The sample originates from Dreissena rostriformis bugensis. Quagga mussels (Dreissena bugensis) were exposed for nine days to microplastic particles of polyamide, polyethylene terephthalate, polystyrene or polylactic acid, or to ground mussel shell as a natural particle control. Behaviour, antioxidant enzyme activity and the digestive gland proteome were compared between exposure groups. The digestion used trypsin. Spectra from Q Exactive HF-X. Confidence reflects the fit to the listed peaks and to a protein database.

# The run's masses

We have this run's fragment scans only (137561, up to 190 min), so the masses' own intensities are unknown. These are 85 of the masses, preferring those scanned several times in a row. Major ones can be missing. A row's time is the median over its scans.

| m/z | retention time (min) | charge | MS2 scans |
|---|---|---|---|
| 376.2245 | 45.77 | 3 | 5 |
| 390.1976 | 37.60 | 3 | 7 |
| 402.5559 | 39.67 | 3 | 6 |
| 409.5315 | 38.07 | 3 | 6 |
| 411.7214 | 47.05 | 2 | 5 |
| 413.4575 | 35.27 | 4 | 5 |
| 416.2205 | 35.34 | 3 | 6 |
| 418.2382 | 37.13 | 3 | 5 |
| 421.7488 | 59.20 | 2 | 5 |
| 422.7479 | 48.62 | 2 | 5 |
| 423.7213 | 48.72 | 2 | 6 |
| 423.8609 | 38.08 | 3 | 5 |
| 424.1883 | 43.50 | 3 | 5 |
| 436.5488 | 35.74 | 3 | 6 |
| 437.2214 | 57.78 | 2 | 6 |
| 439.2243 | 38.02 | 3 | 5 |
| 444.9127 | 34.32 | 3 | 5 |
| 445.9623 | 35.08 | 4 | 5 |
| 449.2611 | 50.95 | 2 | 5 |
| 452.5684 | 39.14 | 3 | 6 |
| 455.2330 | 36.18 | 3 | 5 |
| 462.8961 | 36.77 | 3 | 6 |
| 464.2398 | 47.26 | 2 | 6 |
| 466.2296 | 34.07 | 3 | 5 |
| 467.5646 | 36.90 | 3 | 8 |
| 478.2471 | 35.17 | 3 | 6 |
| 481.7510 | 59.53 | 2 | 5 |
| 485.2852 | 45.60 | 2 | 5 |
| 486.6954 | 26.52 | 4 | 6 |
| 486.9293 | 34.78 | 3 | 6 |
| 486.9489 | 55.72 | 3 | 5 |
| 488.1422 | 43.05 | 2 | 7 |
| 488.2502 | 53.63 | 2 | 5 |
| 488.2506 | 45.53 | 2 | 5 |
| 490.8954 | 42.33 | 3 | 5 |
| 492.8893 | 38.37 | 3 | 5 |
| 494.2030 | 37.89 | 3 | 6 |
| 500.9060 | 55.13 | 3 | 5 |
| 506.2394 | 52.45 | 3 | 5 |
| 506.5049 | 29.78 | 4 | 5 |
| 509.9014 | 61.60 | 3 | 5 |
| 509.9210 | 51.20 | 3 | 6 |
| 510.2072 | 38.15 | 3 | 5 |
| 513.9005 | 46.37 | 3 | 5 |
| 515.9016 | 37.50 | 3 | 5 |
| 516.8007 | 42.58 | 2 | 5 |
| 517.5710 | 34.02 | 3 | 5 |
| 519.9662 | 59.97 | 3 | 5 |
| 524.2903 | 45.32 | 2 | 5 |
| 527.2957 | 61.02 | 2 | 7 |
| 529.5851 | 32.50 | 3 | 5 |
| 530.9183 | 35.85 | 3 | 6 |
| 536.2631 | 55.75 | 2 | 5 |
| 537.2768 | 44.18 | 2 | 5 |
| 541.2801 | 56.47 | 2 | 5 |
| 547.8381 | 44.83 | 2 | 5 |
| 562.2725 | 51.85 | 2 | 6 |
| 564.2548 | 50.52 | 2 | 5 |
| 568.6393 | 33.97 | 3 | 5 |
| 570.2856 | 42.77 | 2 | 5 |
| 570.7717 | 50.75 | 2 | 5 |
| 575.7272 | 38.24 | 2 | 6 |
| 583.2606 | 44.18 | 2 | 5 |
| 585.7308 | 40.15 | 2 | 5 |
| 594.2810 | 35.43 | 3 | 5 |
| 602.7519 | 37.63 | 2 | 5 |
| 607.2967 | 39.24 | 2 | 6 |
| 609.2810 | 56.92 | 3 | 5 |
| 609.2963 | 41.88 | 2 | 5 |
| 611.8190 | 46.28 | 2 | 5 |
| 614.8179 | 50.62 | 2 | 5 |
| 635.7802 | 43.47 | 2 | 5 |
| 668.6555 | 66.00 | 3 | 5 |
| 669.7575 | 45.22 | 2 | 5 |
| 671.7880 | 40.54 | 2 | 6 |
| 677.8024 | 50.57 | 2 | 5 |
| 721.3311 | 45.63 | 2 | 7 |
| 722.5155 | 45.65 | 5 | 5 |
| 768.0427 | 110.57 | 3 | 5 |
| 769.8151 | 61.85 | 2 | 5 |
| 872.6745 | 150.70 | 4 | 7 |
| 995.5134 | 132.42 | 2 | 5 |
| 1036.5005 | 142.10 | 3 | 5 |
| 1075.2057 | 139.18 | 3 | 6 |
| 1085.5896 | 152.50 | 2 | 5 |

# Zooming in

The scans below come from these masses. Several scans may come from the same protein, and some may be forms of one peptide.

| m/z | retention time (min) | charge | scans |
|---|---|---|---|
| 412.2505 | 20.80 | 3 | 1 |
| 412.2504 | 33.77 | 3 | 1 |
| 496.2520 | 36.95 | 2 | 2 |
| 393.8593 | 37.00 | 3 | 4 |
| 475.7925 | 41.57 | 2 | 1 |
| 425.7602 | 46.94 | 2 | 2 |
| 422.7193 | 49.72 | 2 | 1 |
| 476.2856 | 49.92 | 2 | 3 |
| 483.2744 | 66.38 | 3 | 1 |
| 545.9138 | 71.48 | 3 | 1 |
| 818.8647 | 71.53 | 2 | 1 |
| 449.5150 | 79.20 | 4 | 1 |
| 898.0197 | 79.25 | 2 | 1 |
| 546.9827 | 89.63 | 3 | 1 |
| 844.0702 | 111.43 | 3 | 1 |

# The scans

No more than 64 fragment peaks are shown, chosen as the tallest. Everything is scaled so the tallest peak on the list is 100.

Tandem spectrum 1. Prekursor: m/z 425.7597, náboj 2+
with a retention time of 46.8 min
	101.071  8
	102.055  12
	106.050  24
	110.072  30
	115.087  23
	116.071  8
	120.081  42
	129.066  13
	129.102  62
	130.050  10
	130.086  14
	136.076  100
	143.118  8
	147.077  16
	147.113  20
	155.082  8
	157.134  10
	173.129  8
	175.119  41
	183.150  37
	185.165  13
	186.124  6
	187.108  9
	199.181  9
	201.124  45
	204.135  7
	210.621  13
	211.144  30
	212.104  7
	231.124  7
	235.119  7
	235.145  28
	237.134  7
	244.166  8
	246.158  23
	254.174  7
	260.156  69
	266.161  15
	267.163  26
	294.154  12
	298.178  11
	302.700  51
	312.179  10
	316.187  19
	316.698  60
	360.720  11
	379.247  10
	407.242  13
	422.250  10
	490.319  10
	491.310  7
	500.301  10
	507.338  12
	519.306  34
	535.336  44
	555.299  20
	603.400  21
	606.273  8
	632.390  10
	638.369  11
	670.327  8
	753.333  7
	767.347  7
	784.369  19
ID: KHGVIPLS
Conf.: probable
Next best: none
Peak annotations:
| m/z | ion |
|---|---|
| 106.050 | y1 |
| 110.072 | imm H |
| 201.124 | y2-18 |
| 266.161 | b2 |
| 294.154 | int HGV |
| 298.178 | y3-18 |
| 316.187 | y3 |
| 316.698 | b6^2 |
| 407.242 | int HGVI |
| 422.250 | b4 |
| 507.338 | a5 |
| 535.336 | b5 |
| 632.390 | b6 |

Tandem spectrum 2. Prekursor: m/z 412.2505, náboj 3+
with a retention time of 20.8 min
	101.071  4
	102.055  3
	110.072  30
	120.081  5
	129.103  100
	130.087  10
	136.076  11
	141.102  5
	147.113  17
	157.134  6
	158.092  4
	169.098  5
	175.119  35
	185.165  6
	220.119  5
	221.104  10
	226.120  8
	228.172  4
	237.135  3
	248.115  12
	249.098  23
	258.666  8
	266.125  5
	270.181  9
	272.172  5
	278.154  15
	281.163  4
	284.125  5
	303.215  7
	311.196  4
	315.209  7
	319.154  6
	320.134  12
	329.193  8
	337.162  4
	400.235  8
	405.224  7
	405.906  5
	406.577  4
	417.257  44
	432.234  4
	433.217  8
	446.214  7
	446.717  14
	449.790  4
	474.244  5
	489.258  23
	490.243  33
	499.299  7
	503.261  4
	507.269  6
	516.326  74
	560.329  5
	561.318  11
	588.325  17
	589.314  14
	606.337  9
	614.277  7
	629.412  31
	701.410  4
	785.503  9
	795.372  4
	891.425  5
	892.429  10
ID: QHALGVIVNKR
Conf.: secure
Next best: none
Peak annotations:
| m/z | ion |
|---|---|
| 101.071 | a1 |
| 110.072 | imm H |
| 158.092 | y1-17 |
| 175.119 | y1 |
| 248.115 | b2-18 |
| 249.098 | b2-17 |
| 258.666 | y4^2 |
| 266.125 | b2 |
| 270.181 | int LGV |
| 303.215 | y2 |
| 315.209 | y5^2 |
| 319.154 | b3-18 |
| 320.134 | b3-17 |
| 337.162 | b3 |
| 400.235 | y3-17 |
| 406.577 | precursor-17^3 |
| 417.257 | y3 |
| 432.234 | b4-18 |
| 433.217 | b4-17 |
| 489.258 | b5-18 |
| 490.243 | b5-17 |
| 499.299 | y4-17 |
| 507.269 | b5 |
| 516.326 | y4 |
| 588.325 | b6-18 |
| 589.314 | b6-17 |
| 606.337 | b6 |
| 629.412 | y5 |
| 701.410 | b7-18 |
| 785.503 | y7 |

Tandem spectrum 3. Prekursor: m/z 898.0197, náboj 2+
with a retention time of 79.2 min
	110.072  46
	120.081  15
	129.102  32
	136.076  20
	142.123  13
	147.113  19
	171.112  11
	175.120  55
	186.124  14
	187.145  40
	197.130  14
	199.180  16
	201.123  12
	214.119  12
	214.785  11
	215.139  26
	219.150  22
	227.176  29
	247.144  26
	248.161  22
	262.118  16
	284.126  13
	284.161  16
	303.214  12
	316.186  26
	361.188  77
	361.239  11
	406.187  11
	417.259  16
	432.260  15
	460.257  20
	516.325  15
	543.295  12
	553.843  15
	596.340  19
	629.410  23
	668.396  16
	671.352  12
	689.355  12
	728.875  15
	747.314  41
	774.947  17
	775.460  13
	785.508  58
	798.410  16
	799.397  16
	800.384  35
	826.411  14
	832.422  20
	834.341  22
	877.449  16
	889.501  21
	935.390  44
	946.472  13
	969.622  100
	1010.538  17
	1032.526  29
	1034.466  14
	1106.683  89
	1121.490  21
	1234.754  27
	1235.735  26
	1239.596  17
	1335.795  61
Compared with scan 2, this peptide measures about 560.30 Da heavier. Recurring here: scan 2's y1, y2, y3, y4, y5 and y7. Shifted by that mass: scan 2's b2 to 826.411 (b7 here).
ID: VFNVTQHALGVIVNKR
Conf.: secure
Next best: none
Peak annotations:
| m/z | ion |
|---|---|
| 110.072 | imm H |
| 120.081 | imm F |
| 171.112 | int LG |
| 175.120 | y1 |
| 186.124 | int NV-28 |
| 201.123 | int VT |
| 214.119 | int NV |
| 219.150 | a2 |
| 247.144 | b2 |
| 262.118 | int FN |
| 303.214 | y2 |
| 361.188 | b3 |
| 417.259 | y3 |
| 432.260 | a4 |
| 460.257 | b4 |
| 516.325 | y4 |
| 543.295 | b5-18 |
| 553.843 | y10^2 |
| 629.410 | y5 |
| 668.396 | y12^2 |
| 671.352 | b6-18 |
| 689.355 | b6 |
| 774.947 | y14^2 |
| 785.508 | y7 |
| 826.411 | b7 |
| 889.501 | precursor-17^2 |
| 969.622 | y9 |
| 1010.538 | b9 |
| 1106.683 | y10 |
| 1234.754 | y11 |
| 1335.795 | y12 |

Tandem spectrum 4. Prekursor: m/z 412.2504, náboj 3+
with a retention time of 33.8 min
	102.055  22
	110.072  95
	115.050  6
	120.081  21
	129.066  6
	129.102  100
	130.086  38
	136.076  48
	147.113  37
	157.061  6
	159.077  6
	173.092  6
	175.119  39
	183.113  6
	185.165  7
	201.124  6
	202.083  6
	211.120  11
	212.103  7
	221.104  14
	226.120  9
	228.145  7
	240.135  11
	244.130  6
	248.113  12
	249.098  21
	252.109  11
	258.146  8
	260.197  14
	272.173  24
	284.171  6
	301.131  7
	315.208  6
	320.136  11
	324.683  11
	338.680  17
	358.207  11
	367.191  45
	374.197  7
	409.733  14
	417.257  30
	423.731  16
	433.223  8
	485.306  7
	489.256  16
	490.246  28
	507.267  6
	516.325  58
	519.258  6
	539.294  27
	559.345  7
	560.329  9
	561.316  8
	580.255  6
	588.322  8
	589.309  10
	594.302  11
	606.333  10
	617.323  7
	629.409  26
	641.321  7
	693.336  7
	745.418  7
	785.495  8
Same precursor as scan 2, but 13 min later. The peaks in common include scan 2's b5, b6, y1, y3, y4, y5, y5^2 and y7.
ID: QHALGVIVNKR
Conf.: secure
Next best: none
Peak annotations:
| m/z | ion |
|---|---|
| 110.072 | imm H |
| 175.119 | y1 |
| 248.113 | b2-18 |
| 249.098 | b2-17 |
| 315.208 | y5^2 |
| 320.136 | b3-17 |
| 417.257 | y3 |
| 433.223 | b4-17 |
| 489.256 | b5-18 |
| 507.267 | b5 |
| 516.325 | y4 |
| 588.322 | b6-18 |
| 589.309 | b6-17 |
| 606.333 | b6 |
| 629.409 | y5 |
| 785.495 | y7 |

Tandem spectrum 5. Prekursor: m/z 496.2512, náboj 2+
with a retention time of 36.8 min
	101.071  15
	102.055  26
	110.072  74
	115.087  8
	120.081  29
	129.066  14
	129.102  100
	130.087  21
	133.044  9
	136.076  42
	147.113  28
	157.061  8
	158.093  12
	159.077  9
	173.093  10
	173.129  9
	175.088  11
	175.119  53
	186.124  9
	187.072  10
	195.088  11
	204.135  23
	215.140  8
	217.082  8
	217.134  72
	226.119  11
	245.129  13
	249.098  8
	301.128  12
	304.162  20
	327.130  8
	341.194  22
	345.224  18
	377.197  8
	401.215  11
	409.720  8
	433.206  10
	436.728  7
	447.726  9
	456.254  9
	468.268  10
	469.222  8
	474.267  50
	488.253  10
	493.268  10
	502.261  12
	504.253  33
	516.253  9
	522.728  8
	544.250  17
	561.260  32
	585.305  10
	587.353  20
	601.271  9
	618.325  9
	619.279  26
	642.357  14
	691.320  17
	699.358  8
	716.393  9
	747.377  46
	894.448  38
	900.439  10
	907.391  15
ID: PFKDYHGK
Conf.: secure
Next best: none
Peak annotations:
| m/z | ion |
|---|---|
| 110.072 | imm H |
| 120.081 | imm F |
| 129.102 | y1-18 |
| 130.087 | y1-17 |
| 136.076 | imm Y |
| 147.113 | y1 |
| 186.124 | y2-18 |
| 195.088 | int HG |
| 204.135 | y2 |
| 217.134 | a2 |
| 245.129 | b2 |
| 301.128 | int YH |
| 341.194 | y3 |
| 345.224 | a3 |
| 447.726 | y7^2 |
| 488.253 | b4 |
| 504.253 | y4 |
| 544.250 | int KDYH |
| 601.271 | y5-18 |
| 619.279 | y5 |
| 747.377 | y6 |
| 894.448 | y7 |

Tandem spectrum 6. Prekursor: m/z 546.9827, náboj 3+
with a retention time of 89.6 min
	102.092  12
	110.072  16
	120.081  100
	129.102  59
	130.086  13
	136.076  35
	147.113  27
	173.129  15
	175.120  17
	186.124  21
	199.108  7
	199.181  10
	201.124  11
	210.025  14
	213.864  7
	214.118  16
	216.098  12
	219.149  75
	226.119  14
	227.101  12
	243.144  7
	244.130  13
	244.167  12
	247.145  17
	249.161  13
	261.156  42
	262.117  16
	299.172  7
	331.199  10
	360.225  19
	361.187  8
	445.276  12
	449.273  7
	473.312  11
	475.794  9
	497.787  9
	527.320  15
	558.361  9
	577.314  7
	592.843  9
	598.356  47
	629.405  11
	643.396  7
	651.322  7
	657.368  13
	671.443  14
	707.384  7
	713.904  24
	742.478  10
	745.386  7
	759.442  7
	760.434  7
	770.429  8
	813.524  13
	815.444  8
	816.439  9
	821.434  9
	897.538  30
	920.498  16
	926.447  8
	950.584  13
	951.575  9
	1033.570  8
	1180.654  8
Against scan 3, this peptide measures about 156.10 Da lighter. The peaks in common include scan 3's b2 and b3. Moved by the same mass: scan 3's y2 to 147.113 (y1 here), y3 to 261.156 (y2 here), y4 to 360.225 (y3 here), y5 to 473.312 (y4 here), y7 to 629.405 (y6 here).
ID: VFNVTQHALGVIVNK
Conf.: secure
Next best: none
Peak annotations:
| m/z | ion |
|---|---|
| 110.072 | imm H |
| 120.081 | imm F |
| 129.102 | y1-18 |
| 130.086 | y1-17 |
| 147.113 | y1 |
| 219.149 | a2 |
| 243.144 | y2-18 |
| 244.130 | y2-17 |
| 247.145 | b2 |
| 261.156 | y2 |
| 360.225 | y3 |
| 361.187 | b3 |
| 473.312 | y4 |
| 475.794 | y9^2 |
| 629.405 | y6 |
| 742.478 | y7 |
| 770.429 | y14^2 |
| 813.524 | y8 |
| 950.584 | y9 |
Apparently also in the isolation window: KLVDAAM(ox)PELLANIK [z=3] - y4 445.276, b5 527.320, y5 558.361, b6 598.356, y6 671.443, y8 897.538

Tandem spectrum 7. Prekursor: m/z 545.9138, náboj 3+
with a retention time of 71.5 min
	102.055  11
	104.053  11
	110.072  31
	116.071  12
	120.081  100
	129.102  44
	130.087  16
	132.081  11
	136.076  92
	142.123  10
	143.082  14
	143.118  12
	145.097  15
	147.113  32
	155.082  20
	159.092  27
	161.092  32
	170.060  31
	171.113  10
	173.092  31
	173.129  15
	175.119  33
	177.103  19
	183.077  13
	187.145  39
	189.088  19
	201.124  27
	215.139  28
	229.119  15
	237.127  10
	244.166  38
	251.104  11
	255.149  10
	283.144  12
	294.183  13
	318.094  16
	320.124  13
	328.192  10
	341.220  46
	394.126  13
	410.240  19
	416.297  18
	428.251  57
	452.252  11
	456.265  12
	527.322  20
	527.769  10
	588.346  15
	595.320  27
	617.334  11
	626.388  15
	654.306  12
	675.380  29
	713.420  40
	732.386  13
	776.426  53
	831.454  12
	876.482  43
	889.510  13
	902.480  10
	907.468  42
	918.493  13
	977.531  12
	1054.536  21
ID: TSDDYFMTSGDKIR
Conf.: secure
Next best: none
Peak annotations:
| m/z | ion |
|---|---|
| 104.053 | imm M |
| 120.081 | imm F |
| 136.076 | imm Y |
| 161.092 | a2 |
| 175.119 | y1 |
| 189.088 | b2 |
| 318.094 | int SDD |
| 394.126 | int DDY |
| 416.297 | y3 |
| 527.769 | y9^2 |
| 588.346 | y5 |
| 675.380 | y6 |
| 776.426 | y7 |
| 907.468 | y8 |
| 1054.536 | y9 |

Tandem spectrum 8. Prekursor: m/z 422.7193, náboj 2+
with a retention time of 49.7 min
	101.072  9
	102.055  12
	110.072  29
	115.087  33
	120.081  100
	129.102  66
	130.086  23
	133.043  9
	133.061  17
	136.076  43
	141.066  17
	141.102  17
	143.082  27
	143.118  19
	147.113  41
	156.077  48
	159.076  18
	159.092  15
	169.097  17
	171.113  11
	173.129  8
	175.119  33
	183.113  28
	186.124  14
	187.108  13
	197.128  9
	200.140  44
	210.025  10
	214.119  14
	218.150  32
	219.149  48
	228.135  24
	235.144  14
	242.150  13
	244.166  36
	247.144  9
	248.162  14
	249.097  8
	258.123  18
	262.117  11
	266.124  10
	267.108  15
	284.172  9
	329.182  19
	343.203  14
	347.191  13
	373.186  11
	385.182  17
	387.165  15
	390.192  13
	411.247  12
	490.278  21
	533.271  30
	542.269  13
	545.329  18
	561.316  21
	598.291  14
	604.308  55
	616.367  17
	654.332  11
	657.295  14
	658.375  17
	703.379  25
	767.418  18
ID: VFNVTQH
Conf.: uncertain
Next best: none
Peak annotations:
| m/z | ion |
|---|---|
| 101.072 | imm Q |
| 110.072 | imm H |
| 120.081 | imm F |
| 156.077 | y1 |
| 219.149 | a2 |
| 247.144 | b2 |
| 266.124 | y2-18 |
| 267.108 | y2-17 |
| 329.182 | int VTQ |
| 373.186 | y6^2 |
| 385.182 | y3 |
| 598.291 | y5 |

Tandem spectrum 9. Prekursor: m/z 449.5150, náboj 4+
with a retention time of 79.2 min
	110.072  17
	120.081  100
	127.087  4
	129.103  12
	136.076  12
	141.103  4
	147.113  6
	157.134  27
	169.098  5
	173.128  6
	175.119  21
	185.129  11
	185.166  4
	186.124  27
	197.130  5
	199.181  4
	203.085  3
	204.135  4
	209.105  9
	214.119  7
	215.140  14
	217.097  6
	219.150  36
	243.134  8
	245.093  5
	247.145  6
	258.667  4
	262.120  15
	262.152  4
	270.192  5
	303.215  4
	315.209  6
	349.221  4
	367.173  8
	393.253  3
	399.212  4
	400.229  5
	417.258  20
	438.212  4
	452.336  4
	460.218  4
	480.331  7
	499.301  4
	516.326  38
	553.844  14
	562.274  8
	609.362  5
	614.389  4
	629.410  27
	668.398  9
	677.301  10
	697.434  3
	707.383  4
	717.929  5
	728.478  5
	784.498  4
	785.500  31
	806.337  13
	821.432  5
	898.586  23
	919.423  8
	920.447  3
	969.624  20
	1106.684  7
The same neutral mass as scan 3, at another charge and at about the same time. Shared peaks include that scan's y3, y4, y5, y7, y9, y10, y10^2 and y12^2.
ID: VFNVTQHALGVIVNKR
Conf.: secure
Next best: none
Peak annotations:
| m/z | ion |
|---|---|
| 110.072 | imm H |
| 120.081 | imm F |
| 157.134 | int AL-28 |
| 175.119 | y1 |
| 185.129 | int AL |
| 186.124 | int NV-28 |
| 209.105 | int HA |
| 214.119 | int NV |
| 219.150 | a2 |
| 247.145 | b2 |
| 258.667 | y4^2 |
| 262.120 | int FN |
| 303.215 | y2 |
| 315.209 | y5^2 |
| 367.173 | int TQH |
| 393.253 | y7^2 |
| 400.229 | y3-17 |
| 417.258 | y3 |
| 438.212 | int TQHA |
| 499.301 | y4-17 |
| 516.326 | y4 |
| 553.844 | y10^2 |
| 609.362 | y11-17^2 |
| 629.410 | y5 |
| 668.398 | y12^2 |
| 717.929 | y13^2 |
| 728.478 | y6 |
| 785.500 | y7 |
| 898.586 | y8 |
| 969.624 | y9 |
| 1106.684 | y10 |

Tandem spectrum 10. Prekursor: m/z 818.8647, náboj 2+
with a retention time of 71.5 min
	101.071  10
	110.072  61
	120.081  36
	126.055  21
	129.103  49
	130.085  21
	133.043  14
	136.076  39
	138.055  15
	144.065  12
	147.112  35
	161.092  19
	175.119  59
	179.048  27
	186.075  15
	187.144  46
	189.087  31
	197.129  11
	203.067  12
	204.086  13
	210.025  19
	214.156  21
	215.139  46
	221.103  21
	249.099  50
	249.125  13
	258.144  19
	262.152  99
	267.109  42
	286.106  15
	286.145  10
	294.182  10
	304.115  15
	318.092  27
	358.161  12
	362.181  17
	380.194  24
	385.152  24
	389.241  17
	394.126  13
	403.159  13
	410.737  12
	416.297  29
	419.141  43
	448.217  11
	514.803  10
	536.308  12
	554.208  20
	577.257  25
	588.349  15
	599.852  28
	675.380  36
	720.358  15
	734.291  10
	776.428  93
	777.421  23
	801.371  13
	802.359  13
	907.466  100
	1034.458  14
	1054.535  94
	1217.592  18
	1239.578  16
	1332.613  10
ID: TSDDYFMTSGDKIR as its M+1 isotope
Conf.: probable
Next best: none
Peak annotations:
| m/z | ion |
|---|---|
| 120.081 | imm F |
| 136.076 | imm Y |
| 161.092 | a2 |
| 175.119 | y1 |
| 189.087 | b2 |
| 286.106 | b3-18 |
| 304.115 | b3 |
| 318.092 | int SDD |
| 394.126 | int DDY |
| 416.297 | y3 |
| 419.141 | b4 |
| 588.349 | y5 |
| 675.380 | y6 |
| 776.428 | y7 |
| 907.466 | y8 |
| 1054.535 | y9 |
| 1217.592 | y10 |
| 1332.613 | y11 |

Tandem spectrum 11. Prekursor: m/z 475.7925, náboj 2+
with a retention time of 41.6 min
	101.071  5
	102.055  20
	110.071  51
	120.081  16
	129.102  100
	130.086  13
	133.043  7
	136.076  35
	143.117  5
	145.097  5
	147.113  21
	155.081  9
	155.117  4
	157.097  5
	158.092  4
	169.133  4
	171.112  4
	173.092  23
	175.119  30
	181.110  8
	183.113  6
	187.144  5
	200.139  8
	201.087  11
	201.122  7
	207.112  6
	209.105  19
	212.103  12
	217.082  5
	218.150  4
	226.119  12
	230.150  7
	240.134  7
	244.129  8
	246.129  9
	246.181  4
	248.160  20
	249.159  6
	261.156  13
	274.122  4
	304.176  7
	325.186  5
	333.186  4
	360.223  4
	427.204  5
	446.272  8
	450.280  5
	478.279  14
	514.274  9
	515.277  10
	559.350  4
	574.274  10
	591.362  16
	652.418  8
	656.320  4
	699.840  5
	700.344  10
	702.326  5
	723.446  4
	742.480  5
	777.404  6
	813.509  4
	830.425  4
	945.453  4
Against scan 6, this peptide measures about 688.36 Da lighter. Shared peaks include scan 6's y1, y2, y3, y7 and y8.
ID: HALGVIVNK
Conf.: secure
Next best: none
Peak annotations:
| m/z | ion |
|---|---|
| 110.071 | imm H |
| 129.102 | y1-18 |
| 130.086 | y1-17 |
| 147.113 | y1 |
| 181.110 | a2 |
| 209.105 | b2 |
| 244.129 | y2-17 |
| 261.156 | y2 |
| 304.176 | b3-18 |
| 360.223 | y3 |
| 450.280 | a5 |
| 478.279 | b5 |
| 591.362 | b6 |
| 742.480 | y7 |
| 813.509 | y8 |

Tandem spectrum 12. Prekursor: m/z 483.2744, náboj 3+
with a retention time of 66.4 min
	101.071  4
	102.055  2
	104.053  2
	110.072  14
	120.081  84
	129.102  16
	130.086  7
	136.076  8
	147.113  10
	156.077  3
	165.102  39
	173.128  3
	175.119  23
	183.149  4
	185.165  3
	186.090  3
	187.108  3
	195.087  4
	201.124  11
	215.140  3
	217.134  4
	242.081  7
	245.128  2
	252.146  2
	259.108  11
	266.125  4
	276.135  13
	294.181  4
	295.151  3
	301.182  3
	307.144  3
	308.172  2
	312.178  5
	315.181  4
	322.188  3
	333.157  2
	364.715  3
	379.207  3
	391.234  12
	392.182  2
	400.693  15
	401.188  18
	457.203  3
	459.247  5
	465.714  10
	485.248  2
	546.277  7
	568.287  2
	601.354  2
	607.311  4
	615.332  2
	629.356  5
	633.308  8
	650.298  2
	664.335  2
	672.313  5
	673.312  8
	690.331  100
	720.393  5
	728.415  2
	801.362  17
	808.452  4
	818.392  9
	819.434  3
ID: IGHALHVLSEPFK
Conf.: secure
Next best: none
Peak annotations:
| m/z | ion |
|---|---|
| 102.055 | imm E |
| 110.072 | imm H |
| 120.081 | imm F |
| 129.102 | y1-18 |
| 130.086 | y1-17 |
| 147.113 | y1 |
| 266.125 | int GHA |
| 294.181 | y2 |
| 295.151 | y5-18^2 |
| 308.172 | b3 |
| 315.181 | b6^2 |
| 322.188 | int HAL |
| 364.715 | b7^2 |
| 379.207 | b4 |
| 391.234 | y3 |
| 459.247 | int HALH |
| 601.354 | a6 |
| 607.311 | y5 |
| 629.356 | b6 |
| 720.393 | y6 |
| 728.415 | b7 |

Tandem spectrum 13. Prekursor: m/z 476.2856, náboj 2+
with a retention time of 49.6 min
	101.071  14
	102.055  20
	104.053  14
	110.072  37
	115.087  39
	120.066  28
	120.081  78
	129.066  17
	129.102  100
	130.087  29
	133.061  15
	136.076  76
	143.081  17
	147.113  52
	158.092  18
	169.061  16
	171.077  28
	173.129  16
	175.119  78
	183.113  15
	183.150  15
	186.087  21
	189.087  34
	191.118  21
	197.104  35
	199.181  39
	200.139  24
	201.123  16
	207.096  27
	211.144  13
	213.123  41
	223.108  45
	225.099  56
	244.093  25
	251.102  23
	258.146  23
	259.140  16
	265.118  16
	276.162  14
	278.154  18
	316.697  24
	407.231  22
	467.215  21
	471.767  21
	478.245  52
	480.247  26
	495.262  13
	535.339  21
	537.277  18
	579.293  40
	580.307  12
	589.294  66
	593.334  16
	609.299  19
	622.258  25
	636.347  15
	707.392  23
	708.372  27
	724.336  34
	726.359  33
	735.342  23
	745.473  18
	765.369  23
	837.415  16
Against scan 1, this peptide measures about 101.05 Da heavier. Recurring here: scan 1's b5 and b6^2. Shifted by that mass: that scan's y1 to 207.096 (y2 here).
ID: KHGVIPLST
Conf.: favoured
Next best: none
Peak annotations:
| m/z | ion |
|---|---|
| 102.055 | y1-18 |
| 110.072 | imm H |
| 120.066 | y1 |
| 189.087 | y2-18 |
| 207.096 | y2 |
| 316.697 | b6^2 |
| 535.339 | b5 |
| 745.473 | b7 |

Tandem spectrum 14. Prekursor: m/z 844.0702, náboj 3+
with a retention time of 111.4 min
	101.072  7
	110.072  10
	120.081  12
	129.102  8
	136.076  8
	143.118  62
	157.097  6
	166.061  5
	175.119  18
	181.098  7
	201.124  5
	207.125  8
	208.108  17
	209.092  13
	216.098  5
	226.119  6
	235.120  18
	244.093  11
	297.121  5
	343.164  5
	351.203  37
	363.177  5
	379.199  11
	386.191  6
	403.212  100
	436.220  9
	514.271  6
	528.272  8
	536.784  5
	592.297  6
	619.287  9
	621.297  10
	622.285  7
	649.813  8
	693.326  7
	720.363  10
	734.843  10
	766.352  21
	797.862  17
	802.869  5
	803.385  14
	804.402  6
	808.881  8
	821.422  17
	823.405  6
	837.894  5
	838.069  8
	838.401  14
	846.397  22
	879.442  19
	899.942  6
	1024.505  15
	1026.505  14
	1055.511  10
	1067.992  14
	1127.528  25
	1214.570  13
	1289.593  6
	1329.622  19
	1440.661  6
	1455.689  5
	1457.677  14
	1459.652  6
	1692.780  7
ID: QPGIGGEVTPHQDSTFLFTDPMR
Conf.: secure
Next best: none
Peak annotations:
| m/z | ion |
|---|---|
| 101.072 | a1 |
| 110.072 | imm H |
| 120.081 | imm F |
| 175.119 | y1 |
| 201.124 | int VT |
| 207.125 | int PH-28 |
| 208.108 | b2-18 |
| 209.092 | b2-17 |
| 216.098 | int QD-28 |
| 226.119 | b2 |
| 235.120 | int PH |
| 244.093 | int QD |
| 343.164 | int GGEV |
| 363.177 | int PHQ |
| 379.199 | b4-17 |
| 386.191 | y3-17 |
| 403.212 | y3 |
| 436.220 | b5-17 |
| 528.272 | b11-18^2 |
| 592.297 | b12-18^2 |
| 619.287 | y5 |
| 621.297 | b7-18 |
| 622.285 | b7-17 |
| 649.813 | b13-18^2 |
| 693.326 | b14-18^2 |
| 720.363 | b8-18 |
| 766.352 | y6 |
| 797.862 | y13^2 |
| 821.422 | b9-18 |
| 837.894 | y14-17^2 |
| 838.069 | precursor-18^3 |
| 838.401 | precursor-17^3 |
| 846.397 | y14^2 |
| 879.442 | y7 |
| 1026.505 | y8 |
| 1055.511 | b11-18 |
| 1067.992 | y19^2 |
| 1214.570 | y10 |
| 1329.622 | y11 |
| 1440.661 | y12-17 |
| 1457.677 | y12 |

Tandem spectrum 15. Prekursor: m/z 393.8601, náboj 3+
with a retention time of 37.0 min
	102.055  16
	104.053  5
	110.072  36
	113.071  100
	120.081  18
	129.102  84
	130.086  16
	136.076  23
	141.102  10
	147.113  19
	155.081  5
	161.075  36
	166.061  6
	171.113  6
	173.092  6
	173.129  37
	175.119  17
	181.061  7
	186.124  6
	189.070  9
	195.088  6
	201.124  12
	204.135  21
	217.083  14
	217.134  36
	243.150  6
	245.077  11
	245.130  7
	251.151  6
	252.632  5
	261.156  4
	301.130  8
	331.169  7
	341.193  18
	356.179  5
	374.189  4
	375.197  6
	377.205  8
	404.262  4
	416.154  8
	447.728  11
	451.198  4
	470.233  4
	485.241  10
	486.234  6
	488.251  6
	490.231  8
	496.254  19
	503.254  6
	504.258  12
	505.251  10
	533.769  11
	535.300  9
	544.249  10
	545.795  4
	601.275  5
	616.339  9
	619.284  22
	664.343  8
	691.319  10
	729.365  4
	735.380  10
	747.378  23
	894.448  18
Against scan 5, the neutral mass is about 188.07 Da heavier. Shared peaks include that scan's y1, y2, y3, y4, y5, y6, y7 and y7^2.
ID: GMPFKDYHGK
Conf.: secure
Next best: none
Peak annotations:
| m/z | ion |
|---|---|
| 104.053 | imm M |
| 110.072 | imm H |
| 120.081 | imm F |
| 129.102 | y1-18 |
| 130.086 | y1-17 |
| 136.076 | imm Y |
| 147.113 | y1 |
| 161.075 | a2 |
| 186.124 | y2-18 |
| 189.070 | b2 |
| 204.135 | y2 |
| 252.632 | y4^2 |
| 331.169 | y8^3 |
| 341.193 | y3 |
| 374.189 | y6^2 |
| 416.154 | int DYH |
| 447.728 | y7^2 |
| 488.251 | int PFKD |
| 496.254 | y8^2 |
| 504.258 | y4 |
| 544.249 | int KDYH |
| 601.275 | y5-18 |
| 619.284 | y5 |
| 729.365 | y6-18 |
| 747.378 | y6 |
| 894.448 | y7 |
Apparently also in the isolation window: SIDEAEMTKR [z=3] - y1 175.119, b2 201.124, y3 404.262, y4 535.300, y5 664.343, y6 735.380

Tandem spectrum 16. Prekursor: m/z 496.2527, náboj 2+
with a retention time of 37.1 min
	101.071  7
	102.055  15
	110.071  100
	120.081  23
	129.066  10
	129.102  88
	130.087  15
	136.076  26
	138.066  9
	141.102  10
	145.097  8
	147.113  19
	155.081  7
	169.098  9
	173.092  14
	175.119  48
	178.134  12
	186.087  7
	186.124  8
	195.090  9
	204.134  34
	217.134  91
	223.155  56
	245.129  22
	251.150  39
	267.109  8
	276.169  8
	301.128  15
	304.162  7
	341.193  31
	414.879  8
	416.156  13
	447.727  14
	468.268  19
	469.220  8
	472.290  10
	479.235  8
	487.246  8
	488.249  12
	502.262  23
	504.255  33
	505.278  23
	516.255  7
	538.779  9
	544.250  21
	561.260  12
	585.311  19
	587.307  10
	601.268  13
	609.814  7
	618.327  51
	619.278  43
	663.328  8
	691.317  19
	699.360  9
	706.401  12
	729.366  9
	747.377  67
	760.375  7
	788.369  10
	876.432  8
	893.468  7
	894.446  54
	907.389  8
Same precursor as scan 5 and at about the same time. Recurring here: that scan's y1, y2, y3, y4, y5, y6, y7 and y7^2.
ID: PFKDYHGK
Conf.: secure
Next best: none
Peak annotations:
| m/z | ion |
|---|---|
| 110.071 | imm H |
| 120.081 | imm F |
| 129.102 | y1-18 |
| 130.087 | y1-17 |
| 136.076 | imm Y |
| 147.113 | y1 |
| 186.124 | y2-18 |
| 195.090 | int HG |
| 204.134 | y2 |
| 217.134 | a2 |
| 245.129 | b2 |
| 276.169 | int FK |
| 301.128 | int YH |
| 341.193 | y3 |
| 416.156 | int DYH |
| 447.727 | y7^2 |
| 487.246 | precursor-18^2 |
| 488.249 | b4 |
| 504.255 | y4 |
| 544.250 | int KDYH |
| 601.268 | y5-18 |
| 619.278 | y5 |
| 729.366 | y6-18 |
| 747.377 | y6 |
| 760.375 | a6 |
| 788.369 | b6 |
| 876.432 | y7-18 |
| 894.446 | y7 |

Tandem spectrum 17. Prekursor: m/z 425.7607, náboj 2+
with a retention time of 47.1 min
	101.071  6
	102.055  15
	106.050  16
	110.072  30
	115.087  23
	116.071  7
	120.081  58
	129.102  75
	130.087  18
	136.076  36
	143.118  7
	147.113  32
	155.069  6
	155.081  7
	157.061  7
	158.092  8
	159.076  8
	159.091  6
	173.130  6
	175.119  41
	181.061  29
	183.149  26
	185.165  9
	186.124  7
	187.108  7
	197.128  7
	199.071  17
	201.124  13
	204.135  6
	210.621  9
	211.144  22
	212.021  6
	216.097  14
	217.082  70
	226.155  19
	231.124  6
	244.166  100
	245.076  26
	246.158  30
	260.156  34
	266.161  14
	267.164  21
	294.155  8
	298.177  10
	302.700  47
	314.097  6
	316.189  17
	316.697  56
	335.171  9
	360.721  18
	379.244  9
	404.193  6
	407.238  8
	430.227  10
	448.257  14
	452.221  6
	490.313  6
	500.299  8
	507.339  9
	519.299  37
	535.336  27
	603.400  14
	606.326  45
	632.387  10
Same precursor as scan 1 and at about the same time. Recurring here: scan 1's b2, b5, b6, b6^2, y1 and y3.
ID: KHGVIPLS
Conf.: probable
Next best: none
Peak annotations:
| m/z | ion |
|---|---|
| 106.050 | y1 |
| 110.072 | imm H |
| 201.124 | y2-18 |
| 266.161 | b2 |
| 298.177 | y3-18 |
| 316.189 | y3 |
| 316.697 | b6^2 |
| 507.339 | a5 |
| 535.336 | b5 |
| 632.387 | b6 |

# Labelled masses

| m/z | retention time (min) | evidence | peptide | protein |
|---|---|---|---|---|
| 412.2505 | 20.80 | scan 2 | QHALGVIVNKR | Large ribosomal subunit protein eL21 (A0A9D4QJP1) |
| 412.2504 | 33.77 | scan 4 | QHALGVIVNKR | Large ribosomal subunit protein eL21 (A0A9D4QJP1) |
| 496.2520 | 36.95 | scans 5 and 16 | PFKDYHGK | Large ribosomal subunit protein eL21 (A0A9D4QJP1) |
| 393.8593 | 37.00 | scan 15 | GMPFKDYHGK | Large ribosomal subunit protein eL21 (A0A9D4QJP1) |
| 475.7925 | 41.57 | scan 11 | HALGVIVNK | Large ribosomal subunit protein eL21 (A0A9D4QJP1) |
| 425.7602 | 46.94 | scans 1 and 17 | KHGVIPLS | Large ribosomal subunit protein eL21 (A0A9D4QJP1) |
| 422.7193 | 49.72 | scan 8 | VFNVTQH (only a guess) | Large ribosomal subunit protein eL21 (A0A9D4QJP1), if the peptide is right |
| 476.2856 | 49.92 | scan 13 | KHGVIPLST (uncertain) | Large ribosomal subunit protein eL21 (A0A9D4QJP1), if the peptide is right |
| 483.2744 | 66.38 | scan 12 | IGHALHVLSEPFK | Phytanoyl-CoA dioxygenase domain-containing protein 1 (A0A9D4JA87) |
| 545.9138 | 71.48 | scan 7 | TSDDYFMTSGDKIR | Phytanoyl-CoA dioxygenase domain-containing protein 1 (A0A9D4JA87) |
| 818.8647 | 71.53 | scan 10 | TSDDYFMTSGDKIR as its M+1 isotope | Phytanoyl-CoA dioxygenase domain-containing protein 1 (A0A9D4JA87) |
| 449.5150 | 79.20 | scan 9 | VFNVTQHALGVIVNKR | Large ribosomal subunit protein eL21 (A0A9D4QJP1) |
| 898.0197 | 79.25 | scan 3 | VFNVTQHALGVIVNKR | Large ribosomal subunit protein eL21 (A0A9D4QJP1) |
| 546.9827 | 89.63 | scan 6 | VFNVTQHALGVIVNK | Large ribosomal subunit protein eL21 (A0A9D4QJP1) |
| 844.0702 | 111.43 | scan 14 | QPGIGGEVTPHQDSTFLFTDPMR | Phytanoyl-CoA dioxygenase domain-containing protein 1 (A0A9D4JA87) |

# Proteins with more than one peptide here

- Scans 1, 2, 3, 4, 5, 6, 9, 11, 15, 16 and 17: 7 peptides of Large ribosomal subunit protein eL21 (DPMN_107316, A0A9D4QJP1, Dreissena polymorpha). These scans cover residues 21-28, 51-60 and 64-79 of its 160 residues. Scans 8 and 13 may belong here too.
- Scans 7, 10, 12 and 14: 3 peptides of Phytanoyl-CoA dioxygenase domain-containing protein 1 (DPMN_154753, A0A9D4JA87, Dreissena polymorpha). These scans cover residues 59-72, 97-109 and 140-162 of its 288 residues.